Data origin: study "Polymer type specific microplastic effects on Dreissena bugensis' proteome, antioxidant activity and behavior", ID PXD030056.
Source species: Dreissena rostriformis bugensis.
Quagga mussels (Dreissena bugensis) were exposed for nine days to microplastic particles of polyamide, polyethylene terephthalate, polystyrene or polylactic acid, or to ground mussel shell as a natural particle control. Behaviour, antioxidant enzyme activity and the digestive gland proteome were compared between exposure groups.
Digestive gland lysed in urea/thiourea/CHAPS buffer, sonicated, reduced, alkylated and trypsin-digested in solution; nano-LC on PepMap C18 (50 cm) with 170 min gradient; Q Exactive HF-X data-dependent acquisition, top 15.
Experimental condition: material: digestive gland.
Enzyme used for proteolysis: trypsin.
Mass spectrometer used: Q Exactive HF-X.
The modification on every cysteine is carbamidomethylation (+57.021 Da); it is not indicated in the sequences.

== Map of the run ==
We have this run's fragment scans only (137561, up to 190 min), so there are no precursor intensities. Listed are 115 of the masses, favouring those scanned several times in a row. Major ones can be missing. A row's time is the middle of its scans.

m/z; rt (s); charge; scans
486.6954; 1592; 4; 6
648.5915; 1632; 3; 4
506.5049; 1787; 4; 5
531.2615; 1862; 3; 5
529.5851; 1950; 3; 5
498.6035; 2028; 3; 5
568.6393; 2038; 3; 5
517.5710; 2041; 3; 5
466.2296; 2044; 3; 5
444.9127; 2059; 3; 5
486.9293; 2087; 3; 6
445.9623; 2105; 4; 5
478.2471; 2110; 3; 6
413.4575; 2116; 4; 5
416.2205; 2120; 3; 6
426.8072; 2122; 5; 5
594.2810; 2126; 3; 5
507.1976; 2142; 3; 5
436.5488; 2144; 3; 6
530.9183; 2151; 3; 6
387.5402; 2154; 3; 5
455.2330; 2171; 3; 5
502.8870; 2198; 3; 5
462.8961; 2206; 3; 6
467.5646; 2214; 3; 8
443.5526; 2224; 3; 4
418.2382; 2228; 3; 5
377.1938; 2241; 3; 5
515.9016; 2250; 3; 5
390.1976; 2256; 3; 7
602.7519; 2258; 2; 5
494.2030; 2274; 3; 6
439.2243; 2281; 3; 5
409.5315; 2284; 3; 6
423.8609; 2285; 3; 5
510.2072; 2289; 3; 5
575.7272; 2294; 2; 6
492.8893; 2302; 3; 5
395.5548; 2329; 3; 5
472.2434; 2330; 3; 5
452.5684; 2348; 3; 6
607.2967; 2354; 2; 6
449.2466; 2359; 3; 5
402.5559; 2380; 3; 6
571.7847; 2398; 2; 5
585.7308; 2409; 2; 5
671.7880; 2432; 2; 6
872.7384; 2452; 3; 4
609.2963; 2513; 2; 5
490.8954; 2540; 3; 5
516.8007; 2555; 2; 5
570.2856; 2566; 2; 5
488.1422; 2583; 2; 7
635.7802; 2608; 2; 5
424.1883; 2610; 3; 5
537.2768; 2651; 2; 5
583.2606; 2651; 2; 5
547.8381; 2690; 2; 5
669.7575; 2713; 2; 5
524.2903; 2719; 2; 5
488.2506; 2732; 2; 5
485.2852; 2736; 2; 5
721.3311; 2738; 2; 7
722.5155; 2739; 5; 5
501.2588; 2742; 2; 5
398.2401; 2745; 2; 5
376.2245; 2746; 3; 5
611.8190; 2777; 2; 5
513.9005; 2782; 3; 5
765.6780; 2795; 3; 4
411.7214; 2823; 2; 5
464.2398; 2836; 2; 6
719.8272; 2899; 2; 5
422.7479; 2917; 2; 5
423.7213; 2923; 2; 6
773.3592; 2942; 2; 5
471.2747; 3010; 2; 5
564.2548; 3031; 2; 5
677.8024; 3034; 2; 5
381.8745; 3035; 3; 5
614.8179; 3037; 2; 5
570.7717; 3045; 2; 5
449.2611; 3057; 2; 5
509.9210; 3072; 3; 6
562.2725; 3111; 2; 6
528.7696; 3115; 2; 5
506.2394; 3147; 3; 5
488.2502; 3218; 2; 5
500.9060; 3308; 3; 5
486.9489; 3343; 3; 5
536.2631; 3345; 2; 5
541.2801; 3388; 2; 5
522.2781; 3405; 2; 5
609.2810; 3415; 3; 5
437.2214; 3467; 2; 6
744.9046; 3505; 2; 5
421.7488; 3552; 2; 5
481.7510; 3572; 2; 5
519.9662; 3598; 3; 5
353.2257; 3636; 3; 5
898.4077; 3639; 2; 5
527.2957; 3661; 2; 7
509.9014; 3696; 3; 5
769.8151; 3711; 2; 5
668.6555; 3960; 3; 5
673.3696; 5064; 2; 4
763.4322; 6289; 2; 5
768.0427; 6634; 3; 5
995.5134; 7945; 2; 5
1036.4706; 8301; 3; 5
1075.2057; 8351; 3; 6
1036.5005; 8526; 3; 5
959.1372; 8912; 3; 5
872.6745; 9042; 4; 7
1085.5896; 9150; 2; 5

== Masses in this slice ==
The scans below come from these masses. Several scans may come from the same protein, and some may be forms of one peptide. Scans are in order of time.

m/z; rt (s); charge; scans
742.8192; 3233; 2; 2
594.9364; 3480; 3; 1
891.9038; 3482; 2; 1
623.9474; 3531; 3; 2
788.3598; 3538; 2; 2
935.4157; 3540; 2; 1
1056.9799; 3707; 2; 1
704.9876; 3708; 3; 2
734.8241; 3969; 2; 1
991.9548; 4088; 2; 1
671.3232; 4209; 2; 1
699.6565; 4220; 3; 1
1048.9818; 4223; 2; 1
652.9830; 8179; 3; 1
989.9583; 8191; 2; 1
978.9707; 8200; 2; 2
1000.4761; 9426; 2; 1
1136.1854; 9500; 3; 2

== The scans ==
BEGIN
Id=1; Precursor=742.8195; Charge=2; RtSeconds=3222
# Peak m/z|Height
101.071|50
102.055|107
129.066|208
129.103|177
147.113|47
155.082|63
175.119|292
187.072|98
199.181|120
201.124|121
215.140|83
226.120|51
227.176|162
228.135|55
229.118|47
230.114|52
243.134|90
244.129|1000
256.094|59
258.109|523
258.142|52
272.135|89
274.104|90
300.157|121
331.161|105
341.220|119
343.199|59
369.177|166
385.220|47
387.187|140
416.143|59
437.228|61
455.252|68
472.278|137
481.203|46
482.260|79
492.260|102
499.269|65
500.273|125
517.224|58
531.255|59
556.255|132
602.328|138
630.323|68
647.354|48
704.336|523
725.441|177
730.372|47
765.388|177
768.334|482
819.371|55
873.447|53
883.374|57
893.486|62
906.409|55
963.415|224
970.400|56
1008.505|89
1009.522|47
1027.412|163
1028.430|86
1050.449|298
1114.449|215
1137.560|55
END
Likeliest peptide: AGELSGSDPDYAM[Oxidation]R (0.99)
Assignments: b(3) 258.109 | y(6)-CH4SO 704.336 | y(6) 768.334 | y(10)-CH4SO 1050.449 | y(1) 175.119 | y(9)-CH4SO 963.415 | y(10) 1114.449 | b(2) 129.066 | y(9) 1027.412 | GELS internal 387.187 | y(4) 556.255 | GEL internal 300.157 | immonium E 102.055 | y(4)-CH4SO 492.260 | y(8) 970.400 | a(3) 230.114 | a(2) 101.071

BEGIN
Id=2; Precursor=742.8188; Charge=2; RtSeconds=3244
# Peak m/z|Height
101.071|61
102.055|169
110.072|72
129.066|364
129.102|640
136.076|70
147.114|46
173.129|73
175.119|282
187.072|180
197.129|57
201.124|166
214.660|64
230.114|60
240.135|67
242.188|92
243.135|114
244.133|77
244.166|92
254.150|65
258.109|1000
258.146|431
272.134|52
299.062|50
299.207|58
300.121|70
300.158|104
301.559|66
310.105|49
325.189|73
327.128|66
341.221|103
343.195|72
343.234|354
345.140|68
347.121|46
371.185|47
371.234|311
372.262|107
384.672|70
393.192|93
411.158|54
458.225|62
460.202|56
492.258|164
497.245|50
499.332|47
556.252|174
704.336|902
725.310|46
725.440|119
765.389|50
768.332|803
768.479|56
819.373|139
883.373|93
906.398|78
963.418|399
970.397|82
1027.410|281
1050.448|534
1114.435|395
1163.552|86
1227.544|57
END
Same precursor as scan 1 and at about the same time. Recurring here: that scan's b(2), b(3), y(1), y(4), y(6), y(8), y(9) and y(10).
Likeliest peptide: AGELSGSDPDYAM[Oxidation]R (0.99)
Assignments: b(3) 258.109 | y(6)-CH4SO 704.336 | y(6) 768.332 | y(10)-CH4SO 1050.448 | LSG internal 258.146 | y(9)-CH4SO 963.418 | y(10) 1114.435 | b(2) 129.066 | y(1) 175.119 | y(9) 1027.410 | y(4) 556.252 | immonium E 102.055 | y(4)-CH4SO 492.258 | GEL internal 300.158 | y(7) 883.373 | y(3) 393.192 | y(8) 970.397 | y(8)-CH4SO 906.398 | immonium Y 136.076 | SDP internal 300.121 | LSG-H2O internal 240.135 | b(5) 458.225 | a(2) 101.071 | a(3) 230.114 | y(11) 1227.544 | b(6)-H2O 497.245 | b(4) 371.185 | SGSD internal 347.121

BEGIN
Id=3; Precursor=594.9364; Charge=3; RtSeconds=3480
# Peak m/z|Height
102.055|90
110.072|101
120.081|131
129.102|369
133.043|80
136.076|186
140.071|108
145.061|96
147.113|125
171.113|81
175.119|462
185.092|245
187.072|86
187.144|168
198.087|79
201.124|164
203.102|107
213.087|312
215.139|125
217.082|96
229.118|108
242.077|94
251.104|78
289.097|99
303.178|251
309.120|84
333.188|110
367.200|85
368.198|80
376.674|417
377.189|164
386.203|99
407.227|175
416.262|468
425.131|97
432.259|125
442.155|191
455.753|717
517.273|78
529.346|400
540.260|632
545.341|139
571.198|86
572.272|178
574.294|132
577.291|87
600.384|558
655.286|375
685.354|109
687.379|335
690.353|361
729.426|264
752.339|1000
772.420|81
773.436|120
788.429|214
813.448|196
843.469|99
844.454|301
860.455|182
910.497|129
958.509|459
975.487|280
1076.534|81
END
Likeliest peptide: ADKAGELSGSDPDYAMR (0.99)
Assignments: y(6) 752.339 | y(4) 540.260 | y(1) 175.119 | y(6)^2+ 376.674 | y(5) 655.286 | b(4)-NH3^2+ 185.092 | immonium Y 136.076 | b(6) 572.272 | b(7) 685.354 | b(4) 386.203 | immonium E 102.055 | b(2) 187.072

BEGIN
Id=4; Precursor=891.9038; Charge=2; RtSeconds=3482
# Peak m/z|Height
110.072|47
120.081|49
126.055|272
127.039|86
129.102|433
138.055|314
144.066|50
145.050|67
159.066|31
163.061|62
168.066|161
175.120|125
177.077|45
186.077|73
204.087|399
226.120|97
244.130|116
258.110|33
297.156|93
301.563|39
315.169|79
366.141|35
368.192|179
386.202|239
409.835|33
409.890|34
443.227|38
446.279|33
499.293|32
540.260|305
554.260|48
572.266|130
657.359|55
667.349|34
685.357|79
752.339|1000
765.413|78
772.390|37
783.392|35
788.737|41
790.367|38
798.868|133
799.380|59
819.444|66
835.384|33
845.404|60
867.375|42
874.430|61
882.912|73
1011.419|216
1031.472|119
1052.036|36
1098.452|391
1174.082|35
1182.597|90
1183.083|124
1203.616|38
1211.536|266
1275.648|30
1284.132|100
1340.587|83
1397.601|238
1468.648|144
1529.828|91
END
The same neutral mass as scan 3, in a different charge state and at about the same time. Recurring here: that scan's b(4), b(6), b(7), y(1), y(4) and y(6).
Likeliest peptide: ADKAGELSGSDPDYAMR (0.99)
Assignments: y(6) 752.339 | y(10) 1098.452 | y(4) 540.260 | y(11) 1211.536 | b(4) 386.202 | y(13) 1397.601 | y(9) 1011.419 | b(4)-H2O 368.192 | y(14) 1468.648 | y(15)^2+ 798.868 | b(6) 572.266 | y(1) 175.120 | b(11) 1031.472 | DK internal 244.130 | b(3)-H2O 297.156 | y(12) 1340.587 | b(7) 685.357 | b(3) 315.169 | precursor-H2O^2+ 882.912 | a(7) 657.359 | b(6)-H2O 554.260 | y(7) 867.375 | y(15)-NH3^2+ 790.367 | b(5) 443.227 | b(8) 772.390 | b(7)-H2O 667.349 | AGE internal 258.110

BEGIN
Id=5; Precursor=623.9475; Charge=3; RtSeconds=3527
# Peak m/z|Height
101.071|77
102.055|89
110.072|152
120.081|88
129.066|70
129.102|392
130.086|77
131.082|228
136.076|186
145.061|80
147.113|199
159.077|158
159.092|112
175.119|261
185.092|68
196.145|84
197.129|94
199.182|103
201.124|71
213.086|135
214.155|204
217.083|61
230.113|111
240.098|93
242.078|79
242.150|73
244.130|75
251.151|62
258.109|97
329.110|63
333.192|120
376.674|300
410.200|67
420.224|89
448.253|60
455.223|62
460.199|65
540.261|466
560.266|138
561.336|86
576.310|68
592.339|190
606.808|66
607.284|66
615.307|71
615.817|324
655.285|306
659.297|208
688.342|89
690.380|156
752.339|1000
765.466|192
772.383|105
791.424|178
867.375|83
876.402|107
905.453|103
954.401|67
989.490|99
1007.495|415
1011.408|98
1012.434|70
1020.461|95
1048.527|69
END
Compared with scan 4, this peptide measures about 87.03 Da heavier. Recurring here: scan 4's y(1), y(4), y(6), y(7) and y(9). Shifted by that mass: that scan's b(6) to 659.297 (b(7) here), b(7) to 772.383 (b(8) here).
Likeliest peptide: SADKAGELSGSDPDYAMR (0.99)
Assignments: y(6) 752.339 | y(4) 540.261 | y(5) 655.285 | y(6)^2+ 376.674 | y(1) 175.119 | a(2) 131.082 | b(7) 659.297 | immonium Y 136.076 | b(2) 159.077 | b(8) 772.383 | y(9) 1011.408 | AGE internal 258.109 | AGE-H2O internal 240.098 | immonium E 102.055 | y(7) 867.375 | y(8) 954.401 | b(5)-H2O 455.223

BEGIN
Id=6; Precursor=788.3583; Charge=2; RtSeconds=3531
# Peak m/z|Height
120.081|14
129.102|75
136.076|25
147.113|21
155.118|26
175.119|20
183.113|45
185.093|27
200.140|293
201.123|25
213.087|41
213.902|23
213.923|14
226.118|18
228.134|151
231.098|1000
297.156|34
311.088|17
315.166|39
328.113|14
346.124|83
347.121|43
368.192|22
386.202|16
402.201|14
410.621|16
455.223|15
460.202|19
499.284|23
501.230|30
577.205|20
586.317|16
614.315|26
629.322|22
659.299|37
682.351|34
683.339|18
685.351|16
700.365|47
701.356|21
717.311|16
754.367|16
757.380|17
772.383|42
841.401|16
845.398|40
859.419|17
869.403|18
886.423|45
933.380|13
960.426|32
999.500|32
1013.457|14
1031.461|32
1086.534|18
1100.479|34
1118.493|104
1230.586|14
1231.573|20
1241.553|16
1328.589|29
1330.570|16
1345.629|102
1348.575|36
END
Likeliest peptide: NLSADKAGELSGSDPD (0.99)
Assignments: y(2) 231.098 | a(2) 200.140 | b(2) 228.134 | b(14) 1345.629 | y(3) 346.124 | b(7) 700.365 | b(9) 886.423 | LS-H2O internal 183.113 | SGSD internal 347.121 | y(2)-H2O 213.087 | b(3) 315.166 | y(14) 1348.575 | b(3)-H2O 297.156 | b(7)-H2O 682.351 | b(10) 999.500 | b(5) 501.230 | b(14)-NH3 1328.589 | LS internal 201.123 | b(4)-H2O 368.192 | b(6) 629.322 | y(6) 577.205 | b(7)-NH3 683.339 | b(11) 1086.534 | b(9)-NH3 869.403 | b(8) 757.380 | b(4) 386.202 | y(14)-H2O 1330.570 | y(3)-H2O 328.113 | b(13) 1230.586

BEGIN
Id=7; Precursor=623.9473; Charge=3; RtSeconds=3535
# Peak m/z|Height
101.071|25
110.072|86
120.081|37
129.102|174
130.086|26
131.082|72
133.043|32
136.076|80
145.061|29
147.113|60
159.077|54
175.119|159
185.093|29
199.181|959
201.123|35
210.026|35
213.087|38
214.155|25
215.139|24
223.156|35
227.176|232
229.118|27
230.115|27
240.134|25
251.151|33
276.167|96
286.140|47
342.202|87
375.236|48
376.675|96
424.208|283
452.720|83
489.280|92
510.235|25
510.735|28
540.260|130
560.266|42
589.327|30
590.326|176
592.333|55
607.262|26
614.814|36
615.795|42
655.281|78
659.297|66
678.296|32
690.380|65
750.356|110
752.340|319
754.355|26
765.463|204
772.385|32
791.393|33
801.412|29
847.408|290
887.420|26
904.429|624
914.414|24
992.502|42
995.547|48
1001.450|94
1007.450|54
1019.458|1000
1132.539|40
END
Same precursor as scan 5 and at about the same time. Shared peaks include that scan's b(2), b(7), b(8), y(1), y(4), y(5), y(6) and y(6)^2+.
Likeliest peptide: SADKAGELSGSDPDYAMR (0.90)
Assignments: y(6) 752.340 | y(1) 175.119 | y(4) 540.260 | y(6)^2+ 376.675 | immonium Y 136.076 | y(5) 655.281 | a(2) 131.082 | b(7) 659.297 | b(2) 159.077 | b(8) 772.385

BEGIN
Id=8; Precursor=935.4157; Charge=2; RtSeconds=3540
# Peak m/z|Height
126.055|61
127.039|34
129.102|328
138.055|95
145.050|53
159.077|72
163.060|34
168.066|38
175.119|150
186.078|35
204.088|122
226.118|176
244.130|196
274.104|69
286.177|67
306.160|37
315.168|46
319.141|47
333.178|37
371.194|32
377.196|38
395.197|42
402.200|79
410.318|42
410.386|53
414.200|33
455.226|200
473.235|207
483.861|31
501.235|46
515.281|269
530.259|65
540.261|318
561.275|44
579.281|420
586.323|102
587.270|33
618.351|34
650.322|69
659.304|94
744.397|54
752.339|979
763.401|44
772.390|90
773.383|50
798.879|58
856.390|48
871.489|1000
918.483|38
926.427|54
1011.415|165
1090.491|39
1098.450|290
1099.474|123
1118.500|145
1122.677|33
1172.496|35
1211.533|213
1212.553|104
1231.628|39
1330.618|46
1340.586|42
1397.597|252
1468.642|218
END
Same neutral mass as scan 7, at another charge and at about the same time. Shared peaks include scan 7's b(2), b(7), b(8), y(1), y(4) and y(6).
Likeliest peptide: SADKAGELSGSDPDYAMR (0.99)
Assignments: y(6) 752.339 | y(4) 540.261 | y(10) 1098.450 | y(13) 1397.597 | y(14) 1468.642 | y(11) 1211.533 | b(5) 473.235 | b(5)-H2O 455.226 | DK internal 244.130 | y(9) 1011.415 | y(1) 175.119 | b(12) 1118.500 | b(7) 659.304 | b(8) 772.390 | b(4) 402.200 | b(2) 159.077 | b(3) 274.104 | b(6) 530.259 | y(15)^2+ 798.879 | precursor-H2O^2+ 926.427 | y(16)^2+ 856.390 | ADK internal 315.168 | y(12) 1340.586 | y(3) 377.196 | y(2) 306.160 | AGEL internal 371.194

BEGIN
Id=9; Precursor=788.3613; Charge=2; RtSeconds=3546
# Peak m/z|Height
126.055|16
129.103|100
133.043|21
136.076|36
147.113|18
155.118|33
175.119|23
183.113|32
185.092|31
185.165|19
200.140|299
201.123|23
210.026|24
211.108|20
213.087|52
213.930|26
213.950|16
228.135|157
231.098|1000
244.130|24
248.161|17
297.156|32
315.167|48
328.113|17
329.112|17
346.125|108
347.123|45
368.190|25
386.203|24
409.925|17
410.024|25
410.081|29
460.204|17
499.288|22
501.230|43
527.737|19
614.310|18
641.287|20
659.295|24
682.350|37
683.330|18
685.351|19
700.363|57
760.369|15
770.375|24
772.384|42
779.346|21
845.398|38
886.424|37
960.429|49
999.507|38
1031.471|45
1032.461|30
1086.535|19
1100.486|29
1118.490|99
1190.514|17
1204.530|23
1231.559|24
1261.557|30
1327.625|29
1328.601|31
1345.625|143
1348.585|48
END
Same precursor as scan 6 and at about the same time. The peaks in common include scan 6's b(7), b(9), b(10), b(11), b(14), y(2), y(3) and y(14).
Likeliest peptide: NLSADKAGELSGSDPD (0.99)
Assignments: y(2) 231.098 | a(2) 200.140 | b(2) 228.135 | b(14) 1345.625 | y(3) 346.125 | b(7) 700.363 | y(2)-H2O 213.087 | b(3) 315.167 | y(14) 1348.585 | SGSD internal 347.123 | b(5) 501.230 | b(10) 999.507 | b(9) 886.424 | b(7)-H2O 682.350 | b(3)-H2O 297.156 | LS-H2O internal 183.113 | b(14)-NH3 1328.601 | y(13) 1261.557 | b(4)-H2O 368.190 | b(4) 386.203 | DK internal 244.130 | LS internal 201.123 | b(2)-NH3 211.108 | b(11) 1086.535 | b(7)-NH3 683.330 | y(3)-H2O 328.113 | y(12) 1190.514

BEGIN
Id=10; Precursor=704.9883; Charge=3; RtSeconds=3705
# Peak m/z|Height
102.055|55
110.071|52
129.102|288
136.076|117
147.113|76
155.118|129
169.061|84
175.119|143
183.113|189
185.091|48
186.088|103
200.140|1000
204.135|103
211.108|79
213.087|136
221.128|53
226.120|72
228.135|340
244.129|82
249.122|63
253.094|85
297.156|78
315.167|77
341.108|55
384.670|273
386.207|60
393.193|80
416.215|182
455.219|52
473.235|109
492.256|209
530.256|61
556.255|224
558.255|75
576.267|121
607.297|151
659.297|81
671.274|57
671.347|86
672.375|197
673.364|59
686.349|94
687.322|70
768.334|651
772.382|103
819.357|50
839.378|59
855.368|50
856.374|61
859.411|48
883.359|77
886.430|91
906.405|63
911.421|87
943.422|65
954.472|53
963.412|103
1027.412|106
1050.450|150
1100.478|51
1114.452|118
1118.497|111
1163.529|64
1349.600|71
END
Relative to scan 1, this peptide measures about 628.32 Da heavier. Shared peaks include scan 1's y(1), y(4), y(6), y(9) and y(10). Moved by the same mass: scan 1's b(3) to 886.430 (b(9) here).
Likeliest peptide: NLSADKAGELSGSDPDYAM[Oxidation]R (0.99)
Assignments: a(2) 200.140 | y(6) 768.334 | b(2) 228.135 | y(6)^2+ 384.670 | y(4) 556.255 | y(4)-CH4SO 492.256 | b(13)-NH3^2+ 607.297 | y(10)-CH4SO 1050.450 | y(1) 175.119 | DP internal 213.087 | y(10) 1114.452 | immonium Y 136.076 | y(9) 1027.412 | y(9)-CH4SO 963.412 | b(9) 886.430 | y(18)-CH4SO^2+ 911.421 | DK internal 244.129 | y(3) 393.193 | b(2)-NH3 211.108 | b(3)-H2O 297.156 | b(3) 315.167 | y(7) 883.359 | y(13)-CH4SO 1349.600 | y(18)^2+ 943.422 | y(11)-CH4SO 1163.529 | b(4) 386.207 | y(5) 671.274 | immonium E 102.055 | y(16)-H2O^2+ 855.368 | DP-CO internal 185.091

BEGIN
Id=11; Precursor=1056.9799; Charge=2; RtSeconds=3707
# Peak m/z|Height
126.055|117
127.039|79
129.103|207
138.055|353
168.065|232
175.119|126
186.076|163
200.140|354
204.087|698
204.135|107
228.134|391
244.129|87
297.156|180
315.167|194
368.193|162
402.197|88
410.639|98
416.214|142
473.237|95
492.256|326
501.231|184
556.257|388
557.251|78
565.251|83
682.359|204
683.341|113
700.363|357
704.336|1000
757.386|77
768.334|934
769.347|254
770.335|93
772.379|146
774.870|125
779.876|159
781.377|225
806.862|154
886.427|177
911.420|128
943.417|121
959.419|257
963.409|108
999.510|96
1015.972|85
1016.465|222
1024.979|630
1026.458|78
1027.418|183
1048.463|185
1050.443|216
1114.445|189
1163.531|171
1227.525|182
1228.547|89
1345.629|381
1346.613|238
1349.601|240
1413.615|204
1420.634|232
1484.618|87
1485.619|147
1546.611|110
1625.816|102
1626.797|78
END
The same neutral mass as scan 10, at another charge and at about the same time. Recurring here: that scan's b(3), b(9), y(1), y(4), y(6), y(9), y(10) and y(18)^2+.
Likeliest peptide: NLSADKAGELSGSDPDYAM[Oxidation]R (0.99)
Assignments: y(6)-CH4SO 704.336 | y(6) 768.334 | precursor-CH4SO^2+ 1024.979 | b(2) 228.134 | y(4) 556.257 | b(14) 1345.629 | b(7) 700.363 | a(2) 200.140 | y(4)-CH4SO 492.256 | y(13)-CH4SO 1349.601 | y(14)-CH4SO 1420.634 | y(10)-CH4SO 1050.443 | b(7)-H2O 682.359 | b(3) 315.167 | y(10) 1114.445 | precursor-NH3^2+ 1048.463 | b(5) 501.231 | y(9) 1027.418 | y(11) 1227.525 | b(3)-H2O 297.156 | b(9) 886.427 | y(11)-CH4SO 1163.531 | b(4)-H2O 368.193 | y(15)^2+ 806.862 | y(14) iso1 1485.619 | y(18)-CH4SO^2+ 911.420 | y(1) 175.119 | y(15)-CH4SO^2+ 774.870 | y(18)^2+ 943.417 | b(7)-NH3 683.341 | b(10) 999.510 | a(5) 473.237 | SADK internal 402.197 | y(14) 1484.618 | DK internal 244.129 | b(8) 757.386

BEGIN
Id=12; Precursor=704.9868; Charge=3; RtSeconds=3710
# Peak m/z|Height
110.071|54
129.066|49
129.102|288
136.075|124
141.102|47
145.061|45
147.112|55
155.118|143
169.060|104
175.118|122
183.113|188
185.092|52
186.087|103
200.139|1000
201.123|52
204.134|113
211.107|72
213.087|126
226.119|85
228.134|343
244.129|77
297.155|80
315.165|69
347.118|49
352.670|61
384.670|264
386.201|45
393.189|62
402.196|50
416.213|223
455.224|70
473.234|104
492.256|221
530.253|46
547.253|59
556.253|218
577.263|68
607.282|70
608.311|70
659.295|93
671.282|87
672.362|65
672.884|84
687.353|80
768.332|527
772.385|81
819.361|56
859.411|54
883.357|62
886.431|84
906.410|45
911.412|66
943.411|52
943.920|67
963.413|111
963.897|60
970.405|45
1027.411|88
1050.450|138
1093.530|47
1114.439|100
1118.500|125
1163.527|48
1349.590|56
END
The same precursor as scan 10 and at about the same time. The peaks in common include scan 10's y(4), y(5), y(6), y(6)^2+, y(7), y(9), y(10) and y(18)^2+.
Likeliest peptide: NLSADKAGELSGSDPDYAM[Oxidation]R (0.99)
Assignments: a(2) 200.139 | y(6) 768.332 | b(2) 228.134 | y(6)^2+ 384.670 | y(4)-CH4SO 492.256 | y(4) 556.253 | LS-H2O internal 183.113 | y(10)-CH4SO 1050.450 | DP internal 213.087 | immonium Y 136.075 | y(1) 175.118 | y(9)-CH4SO 963.413 | y(10) 1114.439 | y(9) 1027.411 | y(5) 671.282 | b(9) 886.431 | b(3)-H2O 297.155 | DK internal 244.129 | b(2)-NH3 211.107 | b(13)-NH3^2+ 607.282 | b(3) 315.165 | y(18)^2+ iso1 943.920 | y(18)-CH4SO^2+ 911.412 | y(7) 883.357 | y(3) 393.189 | y(6)-CH4SO^2+ 352.670 | y(13)-CH4SO 1349.590 | y(7)-CH4SO 819.361 | y(18)^2+ 943.411 | DP-CO internal 185.092 | LS internal 201.123 | SADK internal 402.196 | AG internal 129.066 | SGSD internal 347.118 | y(11)-CH4SO 1163.527 | b(4) 386.201 | SG internal 145.061

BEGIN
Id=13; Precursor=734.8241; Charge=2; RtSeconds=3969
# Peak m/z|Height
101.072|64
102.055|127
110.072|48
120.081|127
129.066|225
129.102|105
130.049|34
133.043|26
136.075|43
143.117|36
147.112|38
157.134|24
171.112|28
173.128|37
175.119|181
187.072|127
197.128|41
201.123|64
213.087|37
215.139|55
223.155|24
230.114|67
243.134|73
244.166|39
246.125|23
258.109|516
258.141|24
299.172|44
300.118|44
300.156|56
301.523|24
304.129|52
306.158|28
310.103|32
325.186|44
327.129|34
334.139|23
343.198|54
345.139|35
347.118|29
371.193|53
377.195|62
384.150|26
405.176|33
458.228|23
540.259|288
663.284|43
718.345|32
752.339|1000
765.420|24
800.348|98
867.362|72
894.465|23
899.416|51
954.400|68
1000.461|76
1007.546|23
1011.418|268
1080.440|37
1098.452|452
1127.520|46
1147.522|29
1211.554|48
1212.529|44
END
Against scan 2, this peptide measures about 15.99 Da lighter. Recurring here: scan 2's b(2), b(3), b(4), b(5) and y(1). Moved by the same mass: scan 2's y(3) to 377.195, y(4) to 540.259, y(6) to 752.339, y(8) to 954.400, y(9) to 1011.418.
Likeliest peptide: AGELSGSDPDYAMR (0.99)
Assignments: y(6) 752.339 | b(3) 258.109 | y(10) 1098.452 | y(4) 540.259 | y(9) 1011.418 | b(2) 129.066 | y(1) 175.119 | immonium E 102.055 | GE internal 187.072 | EL internal 243.134 | y(7) 867.362 | y(8) 954.400 | a(3) 230.114 | a(2) 101.072 | LS internal 201.123 | y(3) 377.195 | GEL internal 300.156 | EL-CO internal 215.139 | a(4) 343.198 | b(4) 371.193 | SDP internal 300.118 | immonium Y 136.075 | DP internal 213.087 | LS-CO internal 173.128 | y(10)-H2O 1080.440 | SGSD internal 347.118 | y(2) 306.158 | b(5) 458.228

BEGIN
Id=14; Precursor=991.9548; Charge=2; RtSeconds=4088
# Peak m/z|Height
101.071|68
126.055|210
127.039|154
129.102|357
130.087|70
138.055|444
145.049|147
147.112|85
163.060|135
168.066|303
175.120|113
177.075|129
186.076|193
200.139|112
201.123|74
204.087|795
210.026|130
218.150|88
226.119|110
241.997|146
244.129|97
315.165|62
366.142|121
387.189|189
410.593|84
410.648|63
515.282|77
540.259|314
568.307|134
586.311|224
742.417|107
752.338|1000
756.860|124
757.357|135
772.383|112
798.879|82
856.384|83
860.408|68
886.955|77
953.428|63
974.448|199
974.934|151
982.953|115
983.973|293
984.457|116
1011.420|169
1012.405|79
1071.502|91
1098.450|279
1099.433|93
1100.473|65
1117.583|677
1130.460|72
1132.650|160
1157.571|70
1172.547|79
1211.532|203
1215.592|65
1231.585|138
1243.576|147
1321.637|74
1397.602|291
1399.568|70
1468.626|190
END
Relative to scan 5, the neutral mass is about 113.07 Da heavier. Shared peaks include that scan's y(1), y(4), y(6) and y(9). Moved by the same mass: that scan's b(7) to 772.383 (b(8) here).
Likeliest peptide: LSADKAGELSGSDPDYAMR (0.99)
Assignments: y(6) 752.338 | y(4) 540.259 | y(13) 1397.602 | y(10) 1098.450 | y(11) 1211.532 | y(14) 1468.626 | b(4) 387.189 | y(9) 1011.420 | b(13) 1231.585 | b(6)-H2O 568.307 | precursor-H2O^2+ 982.953 | y(1) 175.120 | b(8) 772.383 | y(16)^2+ 856.384 | y(15)^2+ 798.879 | b(5) 515.282 | b(2) 201.123 | ADK internal 315.165

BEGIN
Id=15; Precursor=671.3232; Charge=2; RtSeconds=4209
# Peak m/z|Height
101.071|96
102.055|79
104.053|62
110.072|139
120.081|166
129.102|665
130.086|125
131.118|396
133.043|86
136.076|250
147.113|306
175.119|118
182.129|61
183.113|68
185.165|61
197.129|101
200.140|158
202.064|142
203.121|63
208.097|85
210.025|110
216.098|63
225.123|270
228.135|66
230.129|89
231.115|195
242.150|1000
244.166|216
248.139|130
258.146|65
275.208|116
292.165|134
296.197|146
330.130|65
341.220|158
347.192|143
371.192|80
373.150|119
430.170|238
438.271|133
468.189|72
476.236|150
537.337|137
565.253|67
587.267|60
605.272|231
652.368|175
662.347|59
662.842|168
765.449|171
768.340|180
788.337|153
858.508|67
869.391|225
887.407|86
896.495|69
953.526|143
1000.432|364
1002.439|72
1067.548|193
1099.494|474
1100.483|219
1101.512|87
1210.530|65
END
Likeliest peptide: IQVMTYEEAEK selected as M+1 (0.99)
Assignments: b(2) 242.150 | y(1)-H2O 129.102 | y(9) 1099.494 | y(8) 1000.432 | y(1) 147.113 | b(2)-NH3 225.123 | immonium Y 136.076 | y(5) 605.272 | y(7) 869.391 | y(6) 768.340 | b(3) 341.220 | y(4) 476.236 | y(3) 347.192 | y(1)-NH3 130.086 | immonium Q 101.071 | immonium E 102.055 | y(10)-NH3 1210.530 | y(2)-H2O 258.146 | EEA internal 330.130 | immonium M 104.053 | y(5)-H2O 587.267

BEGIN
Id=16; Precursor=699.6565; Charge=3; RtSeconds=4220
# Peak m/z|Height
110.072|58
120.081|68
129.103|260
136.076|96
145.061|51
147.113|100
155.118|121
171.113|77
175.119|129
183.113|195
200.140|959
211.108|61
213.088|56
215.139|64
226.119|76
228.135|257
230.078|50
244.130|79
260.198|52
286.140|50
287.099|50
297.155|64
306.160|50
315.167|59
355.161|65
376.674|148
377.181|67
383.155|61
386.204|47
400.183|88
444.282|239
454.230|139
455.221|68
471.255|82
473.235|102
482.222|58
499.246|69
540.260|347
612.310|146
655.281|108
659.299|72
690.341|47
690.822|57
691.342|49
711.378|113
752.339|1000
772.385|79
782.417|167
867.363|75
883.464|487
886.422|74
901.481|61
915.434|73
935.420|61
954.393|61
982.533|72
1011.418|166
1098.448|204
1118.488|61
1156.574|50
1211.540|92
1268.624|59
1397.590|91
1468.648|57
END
Compared with scan 12, the neutral mass is about 15.99 Da lighter. The peaks in common include scan 12's b(2), b(3), b(4), b(9) and y(1). Shifted by that mass, divided by the ion's charge: that scan's y(4) to 540.260, y(5) to 655.281, y(6) to 752.339, y(6)^2+ to 376.674, y(7) to 867.363.
Likeliest peptide: NLSADKAGELSGSDPDYAMR (0.99)
Assignments: y(6) 752.339 | a(2) 200.140 | y(4) 540.260 | b(2) 228.135 | y(10) 1098.448 | y(9) 1011.418 | y(6)^2+ 376.674 | y(1) 175.119 | y(5) 655.281 | immonium Y 136.076 | y(11) 1211.540 | y(13) 1397.590 | DK internal 244.130 | y(7) 867.363 | b(9) 886.422 | b(3)-H2O 297.155 | y(18)^2+ 935.420 | b(2)-NH3 211.108 | y(8) 954.393 | b(3) 315.167 | y(14) 1468.648 | DP internal 213.088 | SG internal 145.061 | y(2) 306.160 | b(4) 386.204

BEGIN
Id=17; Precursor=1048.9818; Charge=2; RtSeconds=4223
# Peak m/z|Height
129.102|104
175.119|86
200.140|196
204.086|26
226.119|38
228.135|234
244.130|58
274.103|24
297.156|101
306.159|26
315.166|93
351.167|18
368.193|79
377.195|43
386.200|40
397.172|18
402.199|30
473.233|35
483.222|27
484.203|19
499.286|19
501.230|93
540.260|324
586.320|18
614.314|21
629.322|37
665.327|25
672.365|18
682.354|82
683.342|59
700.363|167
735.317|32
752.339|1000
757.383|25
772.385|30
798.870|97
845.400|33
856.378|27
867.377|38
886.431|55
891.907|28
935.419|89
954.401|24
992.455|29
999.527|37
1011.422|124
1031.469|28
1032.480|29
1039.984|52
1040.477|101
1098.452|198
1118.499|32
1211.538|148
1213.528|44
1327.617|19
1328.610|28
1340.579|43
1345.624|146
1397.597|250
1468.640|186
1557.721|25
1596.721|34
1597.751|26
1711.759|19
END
The same neutral mass as scan 16, at another charge and at about the same time. Shared peaks include that scan's y(6), y(8), y(9), y(10), y(11), y(13), y(14) and y(18)^2+.
Likeliest peptide: NLSADKAGELSGSDPDYAMR (0.99)
Assignments: y(6) 752.339 | y(4) 540.260 | y(13) 1397.597 | b(2) 228.135 | y(10) 1098.452 | a(2) 200.140 | y(14) 1468.640 | b(7) 700.363 | y(11) 1211.538 | b(14) 1345.624 | y(9) 1011.422 | precursor-NH3^2+ 1040.477 | b(3)-H2O 297.156 | y(15)^2+ 798.870 | b(5) 501.230 | b(3) 315.166 | y(18)^2+ 935.419 | y(1) 175.119 | b(7)-H2O 682.354 | b(4)-H2O 368.193 | b(7)-NH3 683.342 | DK internal 244.130 | b(9) 886.431 | precursor-H2O^2+ 1039.984 | y(3) 377.195 | y(12) 1340.579 | b(4) 386.200 | b(6) 629.322 | a(5) 473.233 | y(15) 1596.721 | y(6)-NH3 735.317 | SADK internal 402.199 | y(17)^2+ 891.907 | b(14)-H2O iso1 1328.610 | b(5)-H2O 483.222 | y(16)^2+ 856.378 | y(2) 306.159 | b(8) 757.383 | y(8) 954.401 | SAD internal 274.103 | b(5)-NH3 484.203 | b(14)-H2O 1327.617 | y(16) 1711.759 | a(7) 672.365

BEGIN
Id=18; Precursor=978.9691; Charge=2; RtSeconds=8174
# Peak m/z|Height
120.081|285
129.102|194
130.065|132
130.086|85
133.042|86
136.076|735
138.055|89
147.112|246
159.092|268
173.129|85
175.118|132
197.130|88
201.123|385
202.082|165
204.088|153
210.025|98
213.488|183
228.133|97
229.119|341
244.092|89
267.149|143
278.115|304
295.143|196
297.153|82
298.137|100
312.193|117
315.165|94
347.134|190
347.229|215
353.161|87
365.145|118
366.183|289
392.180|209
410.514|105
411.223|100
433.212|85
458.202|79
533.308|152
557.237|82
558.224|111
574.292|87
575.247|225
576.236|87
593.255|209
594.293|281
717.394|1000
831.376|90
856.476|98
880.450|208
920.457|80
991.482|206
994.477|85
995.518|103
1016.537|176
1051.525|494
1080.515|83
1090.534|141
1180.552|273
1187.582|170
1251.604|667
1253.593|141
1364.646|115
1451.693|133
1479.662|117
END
Likeliest peptide: DLYNSIAEGNYPSWSLK (0.99)
Assignments: y(6) 717.394 | immonium Y 136.076 | y(11) 1251.604 | y(9) 1051.525 | a(2) 201.123 | b(2) 229.119 | YN internal 278.115 | y(10) 1180.552 | immonium W 159.092 | y(1) 147.112 | b(5)-H2O 575.247 | y(3) 347.229 | b(5) 593.255 | b(3) 392.180 | y(7) 880.450 | y(1)-H2O 129.102 | YNS-H2O internal 347.134 | NS internal 202.082 | y(4) 533.308 | y(13) 1451.693 | YNS internal 365.145 | NSI internal 315.165 | b(5)-NH3 576.236 | y(1)-NH3 130.086 | NSI-H2O internal 297.153 | PSWS internal 458.202

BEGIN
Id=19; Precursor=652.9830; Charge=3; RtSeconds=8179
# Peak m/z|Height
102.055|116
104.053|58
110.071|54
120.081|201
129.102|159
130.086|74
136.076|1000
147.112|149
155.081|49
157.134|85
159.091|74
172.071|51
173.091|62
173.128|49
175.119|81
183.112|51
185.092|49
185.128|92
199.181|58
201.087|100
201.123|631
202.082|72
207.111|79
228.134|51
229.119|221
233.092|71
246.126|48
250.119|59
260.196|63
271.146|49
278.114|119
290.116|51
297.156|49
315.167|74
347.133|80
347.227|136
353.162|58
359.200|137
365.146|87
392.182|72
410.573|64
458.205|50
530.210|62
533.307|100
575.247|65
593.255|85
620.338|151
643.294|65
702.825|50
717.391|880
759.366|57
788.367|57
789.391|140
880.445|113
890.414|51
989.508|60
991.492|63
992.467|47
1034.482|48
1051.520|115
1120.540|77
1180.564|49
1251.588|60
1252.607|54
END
The same neutral mass as scan 18, in a different charge state and at about the same time. Shared peaks include scan 18's y(1), y(3), y(4), y(6), y(7), y(9), y(10) and y(11).
Likeliest peptide: DLYNSIAEGNYPSWSLK (0.99)
Assignments: immonium Y 136.076 | y(6) 717.391 | a(2) 201.123 | b(2) 229.119 | y(1)-H2O 129.102 | y(5) 620.338 | y(1) 147.112 | y(6)^2+ 359.200 | y(3) 347.227 | YN internal 278.114 | immonium E 102.055 | y(9) 1051.520 | y(7) 880.445 | AE internal 201.087 | y(4) 533.307 | IA internal 185.128 | YNS internal 365.146 | IA-CO internal 157.134 | b(5) 593.255 | YNS-H2O internal 347.133 | y(1)-NH3 130.086 | NSI internal 315.167 | immonium W 159.091 | NS internal 202.082 | b(3) 392.182 | b(5)-H2O 575.247 | y(2) 260.196 | AE-CO internal 173.091 | y(11) 1251.588 | YN-CO internal 250.119 | b(7)-H2O 759.366 | GN internal 172.071 | PSWS internal 458.205 | PS internal 185.092 | y(10) 1180.564 | NSI-H2O internal 297.156 | y(9)-NH3 1034.482

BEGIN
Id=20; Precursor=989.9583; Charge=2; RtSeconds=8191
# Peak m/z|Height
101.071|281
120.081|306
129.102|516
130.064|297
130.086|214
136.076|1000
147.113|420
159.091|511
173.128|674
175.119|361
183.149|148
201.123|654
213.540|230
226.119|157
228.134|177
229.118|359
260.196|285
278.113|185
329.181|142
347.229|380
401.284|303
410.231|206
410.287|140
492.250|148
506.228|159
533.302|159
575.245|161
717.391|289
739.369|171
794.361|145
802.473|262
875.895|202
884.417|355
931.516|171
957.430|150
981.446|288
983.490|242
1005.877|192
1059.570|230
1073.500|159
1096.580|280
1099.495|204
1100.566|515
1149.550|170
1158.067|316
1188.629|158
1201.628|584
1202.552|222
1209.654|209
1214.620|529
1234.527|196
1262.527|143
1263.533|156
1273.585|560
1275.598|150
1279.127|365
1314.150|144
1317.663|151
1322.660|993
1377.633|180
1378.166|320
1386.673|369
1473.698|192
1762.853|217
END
Against scan 19, the neutral mass is about 21.97 Da heavier. The peaks in common include scan 19's b(2), y(1), y(2), y(3), y(4) and y(6). Moved by the same mass: that scan's y(10) to 1202.552, y(11) to 1273.585.
Likeliest peptide: DLYNSIAEGNYPSWSLK + a sodium ion in place of a proton (+21.982 Da) (site open) (0.90)
Assignments: immonium Y 136.076 | a(2) 201.123 | y(11) 1273.585 | y(1)-H2O 129.102 | immonium W 159.091 | y(1) 147.113 | y(3) 347.229 | y(12) 1386.673 | b(2) 229.118 | y(6) 717.391 | precursor-NH3^2+ 981.446 | y(2) 260.196 | y(10) 1202.552 | y(1)-NH3 130.086 | y(15)^2+ 875.895 | a(11) 1234.527 | y(13) 1473.698 | b(5)-H2O 575.245 | y(4) 533.302 | b(4) 506.228 | b(11) iso1 1263.533 | y(14)^2+ 794.361 | b(11) 1262.527

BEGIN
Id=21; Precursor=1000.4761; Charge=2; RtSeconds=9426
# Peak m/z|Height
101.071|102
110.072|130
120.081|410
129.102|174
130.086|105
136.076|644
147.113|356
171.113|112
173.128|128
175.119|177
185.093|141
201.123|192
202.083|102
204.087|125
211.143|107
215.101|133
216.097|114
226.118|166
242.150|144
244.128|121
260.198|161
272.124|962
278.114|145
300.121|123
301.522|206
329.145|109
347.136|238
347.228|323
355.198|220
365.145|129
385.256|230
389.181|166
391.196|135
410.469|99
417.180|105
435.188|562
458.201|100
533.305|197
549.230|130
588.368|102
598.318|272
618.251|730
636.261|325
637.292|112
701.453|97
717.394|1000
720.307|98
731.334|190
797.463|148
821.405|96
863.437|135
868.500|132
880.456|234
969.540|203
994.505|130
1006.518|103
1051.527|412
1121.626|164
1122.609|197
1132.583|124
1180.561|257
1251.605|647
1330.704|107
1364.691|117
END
Against scan 19, the neutral mass is about 43.01 Da heavier. Recurring here: that scan's y(2), y(3), y(4), y(6), y(7), y(9), y(10) and y(11). Moved by the same mass: scan 19's b(2) to 272.124, b(3) to 435.188, b(5) to 636.261.
Likeliest peptide: [Carbamyl]-DLYNSIAEGNYPSWSLK (0.85)
Assignments: y(6) 717.394 | b(2) 272.124 | b(5)-H2O 618.251 | y(11) 1251.605 | immonium Y 136.076 | b(3) 435.188 | y(9) 1051.527 | y(1) 147.113 | b(5) 636.261 | y(3) 347.228 | y(10) 1180.561 | YNS-H2O internal 347.136 | y(7) 880.456 | y(4) 533.305 | SI internal 201.123 | b(6)-H2O 731.334 | y(1)-H2O 129.102 | y(2) 260.198 | YN internal 278.114 | PS internal 185.093 | y(7)-NH3 863.437 | LYN internal 391.196 | y(8) 994.505 | b(4) 549.230 | YNS internal 365.145 | SI-CO internal 173.128 | a(2) 244.128 | y(12) 1364.691 | y(1)-NH3 130.086 | b(3)-H2O 417.180 | NS internal 202.083 | PSWS internal 458.201

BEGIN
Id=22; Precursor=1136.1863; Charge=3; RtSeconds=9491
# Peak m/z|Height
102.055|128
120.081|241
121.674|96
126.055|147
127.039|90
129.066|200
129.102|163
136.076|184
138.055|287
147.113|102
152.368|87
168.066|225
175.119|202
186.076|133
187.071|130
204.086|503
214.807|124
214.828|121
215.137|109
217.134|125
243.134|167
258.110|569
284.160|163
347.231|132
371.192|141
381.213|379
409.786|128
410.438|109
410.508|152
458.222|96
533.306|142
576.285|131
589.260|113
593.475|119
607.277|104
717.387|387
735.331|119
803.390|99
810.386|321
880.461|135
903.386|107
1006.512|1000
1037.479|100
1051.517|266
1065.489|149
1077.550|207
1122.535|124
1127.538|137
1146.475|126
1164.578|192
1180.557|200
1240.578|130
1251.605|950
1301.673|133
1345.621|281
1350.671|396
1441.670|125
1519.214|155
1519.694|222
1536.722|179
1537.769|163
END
Compared with scan 19, the neutral mass is about 1449.61 Da heavier. Shared peaks include that scan's y(1), y(3), y(4), y(6), y(7), y(9), y(10) and y(11).
Likeliest peptide: AGELSGSDPDYAMRDLYNSIAEGNYPSWSLK (0.90)
Assignments: y(11) 1251.605 | b(3) 258.110 | y(6) 717.387 | y(23)^2+ 1345.621 | y(9) 1051.517 | b(2) 129.066 | y(10) 1180.557 | immonium Y 136.076 | y(1)-H2O 129.102 | y(4) 533.306 | b(4) 371.192 | y(7) 880.461 | y(3) 347.231 | immonium E 102.055 | y(19)^2+ 1122.535 | y(1) 147.113 | b(5) 458.222

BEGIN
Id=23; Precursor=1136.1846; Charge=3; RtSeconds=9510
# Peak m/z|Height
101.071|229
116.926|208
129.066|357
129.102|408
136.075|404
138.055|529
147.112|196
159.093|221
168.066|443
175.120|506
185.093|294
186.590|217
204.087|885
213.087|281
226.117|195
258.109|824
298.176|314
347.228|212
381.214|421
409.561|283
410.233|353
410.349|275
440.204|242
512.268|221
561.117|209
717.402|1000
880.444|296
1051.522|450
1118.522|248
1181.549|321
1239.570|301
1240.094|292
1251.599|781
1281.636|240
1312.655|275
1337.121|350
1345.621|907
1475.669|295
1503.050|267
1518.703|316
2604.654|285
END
Same precursor as scan 22 and at about the same time. The peaks in common include that scan's b(3), y(1), y(3), y(6), y(7), y(9), y(11) and y(23)^2+.
Likeliest peptide: AGELSGSDPDYAMRDLYNSIAEGNYPSWSLK (0.90)
Assignments: y(6) 717.402 | y(23)^2+ 1345.621 | b(3) 258.109 | y(11) 1251.599 | y(9) 1051.522 | y(1)-H2O 129.102 | immonium Y 136.075 | b(2) 129.066 | y(23)-NH3^2+ 1337.121 | y(27)^2+ 1518.703 | y(21)^2+ 1239.570 | y(7) 880.444 | PS internal 185.093 | DP internal 213.087 | a(2) 101.071 | immonium W 159.093 | y(3) 347.228 | y(1) 147.112

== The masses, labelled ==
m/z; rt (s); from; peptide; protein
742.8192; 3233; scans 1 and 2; AGELSGSDPDYAM[Oxidation]R; Catalase (A0A9D4HWP6)
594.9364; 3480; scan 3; ADKAGELSGSDPDYAMR; Catalase (A0A9D4HWP6)
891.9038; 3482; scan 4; ADKAGELSGSDPDYAMR; Catalase (A0A9D4HWP6)
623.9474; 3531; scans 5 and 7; SADKAGELSGSDPDYAMR; Catalase (A0A9D4HWP6)
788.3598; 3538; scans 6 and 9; NLSADKAGELSGSDPD; Catalase (A0A9D4HWP6)
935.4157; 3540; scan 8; SADKAGELSGSDPDYAMR; Catalase (A0A9D4HWP6)
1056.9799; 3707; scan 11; NLSADKAGELSGSDPDYAM[Oxidation]R; Catalase (A0A9D4HWP6)
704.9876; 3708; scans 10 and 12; NLSADKAGELSGSDPDYAM[Oxidation]R; Catalase (A0A9D4HWP6)
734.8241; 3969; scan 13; AGELSGSDPDYAMR; Catalase (A0A9D4HWP6)
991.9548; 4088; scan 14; LSADKAGELSGSDPDYAMR; Catalase (A0A9D4HWP6)
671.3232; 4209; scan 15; IQVMTYEEAEK selected as M+1; Catalase (A0A9D4HWP6)
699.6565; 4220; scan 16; NLSADKAGELSGSDPDYAMR; Catalase (A0A9D4HWP6)
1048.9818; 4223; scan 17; NLSADKAGELSGSDPDYAMR; Catalase (A0A9D4HWP6)
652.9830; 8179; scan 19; DLYNSIAEGNYPSWSLK; Catalase (A0A9D4HWP6)
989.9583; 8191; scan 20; DLYNSIAEGNYPSWSLK and a sodium ion in place of a proton (+21.982 Da), position not fixed by the fragments; Catalase (A0A9D4HWP6)
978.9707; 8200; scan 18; DLYNSIAEGNYPSWSLK; Catalase (A0A9D4HWP6)
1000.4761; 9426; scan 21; [Carbamyl]-DLYNSIAEGNYPSWSLK; Catalase (A0A9D4HWP6)
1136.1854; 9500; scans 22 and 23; AGELSGSDPDYAMRDLYNSIAEGNYPSWSLK; Catalase (A0A9D4HWP6)

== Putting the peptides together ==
- Scans 1, 2, 3, 4, 5, 6, 7, 8, 9, 10, 11, 12, 13, 14, 15, 16, 17, 18, 19, 20, 21, 22 and 23: 9 peptides of Catalase (DPMN_042143, A0A9D4HWP6, Dreissena polymorpha). These scans cover residues 241-288 of its 510 residues.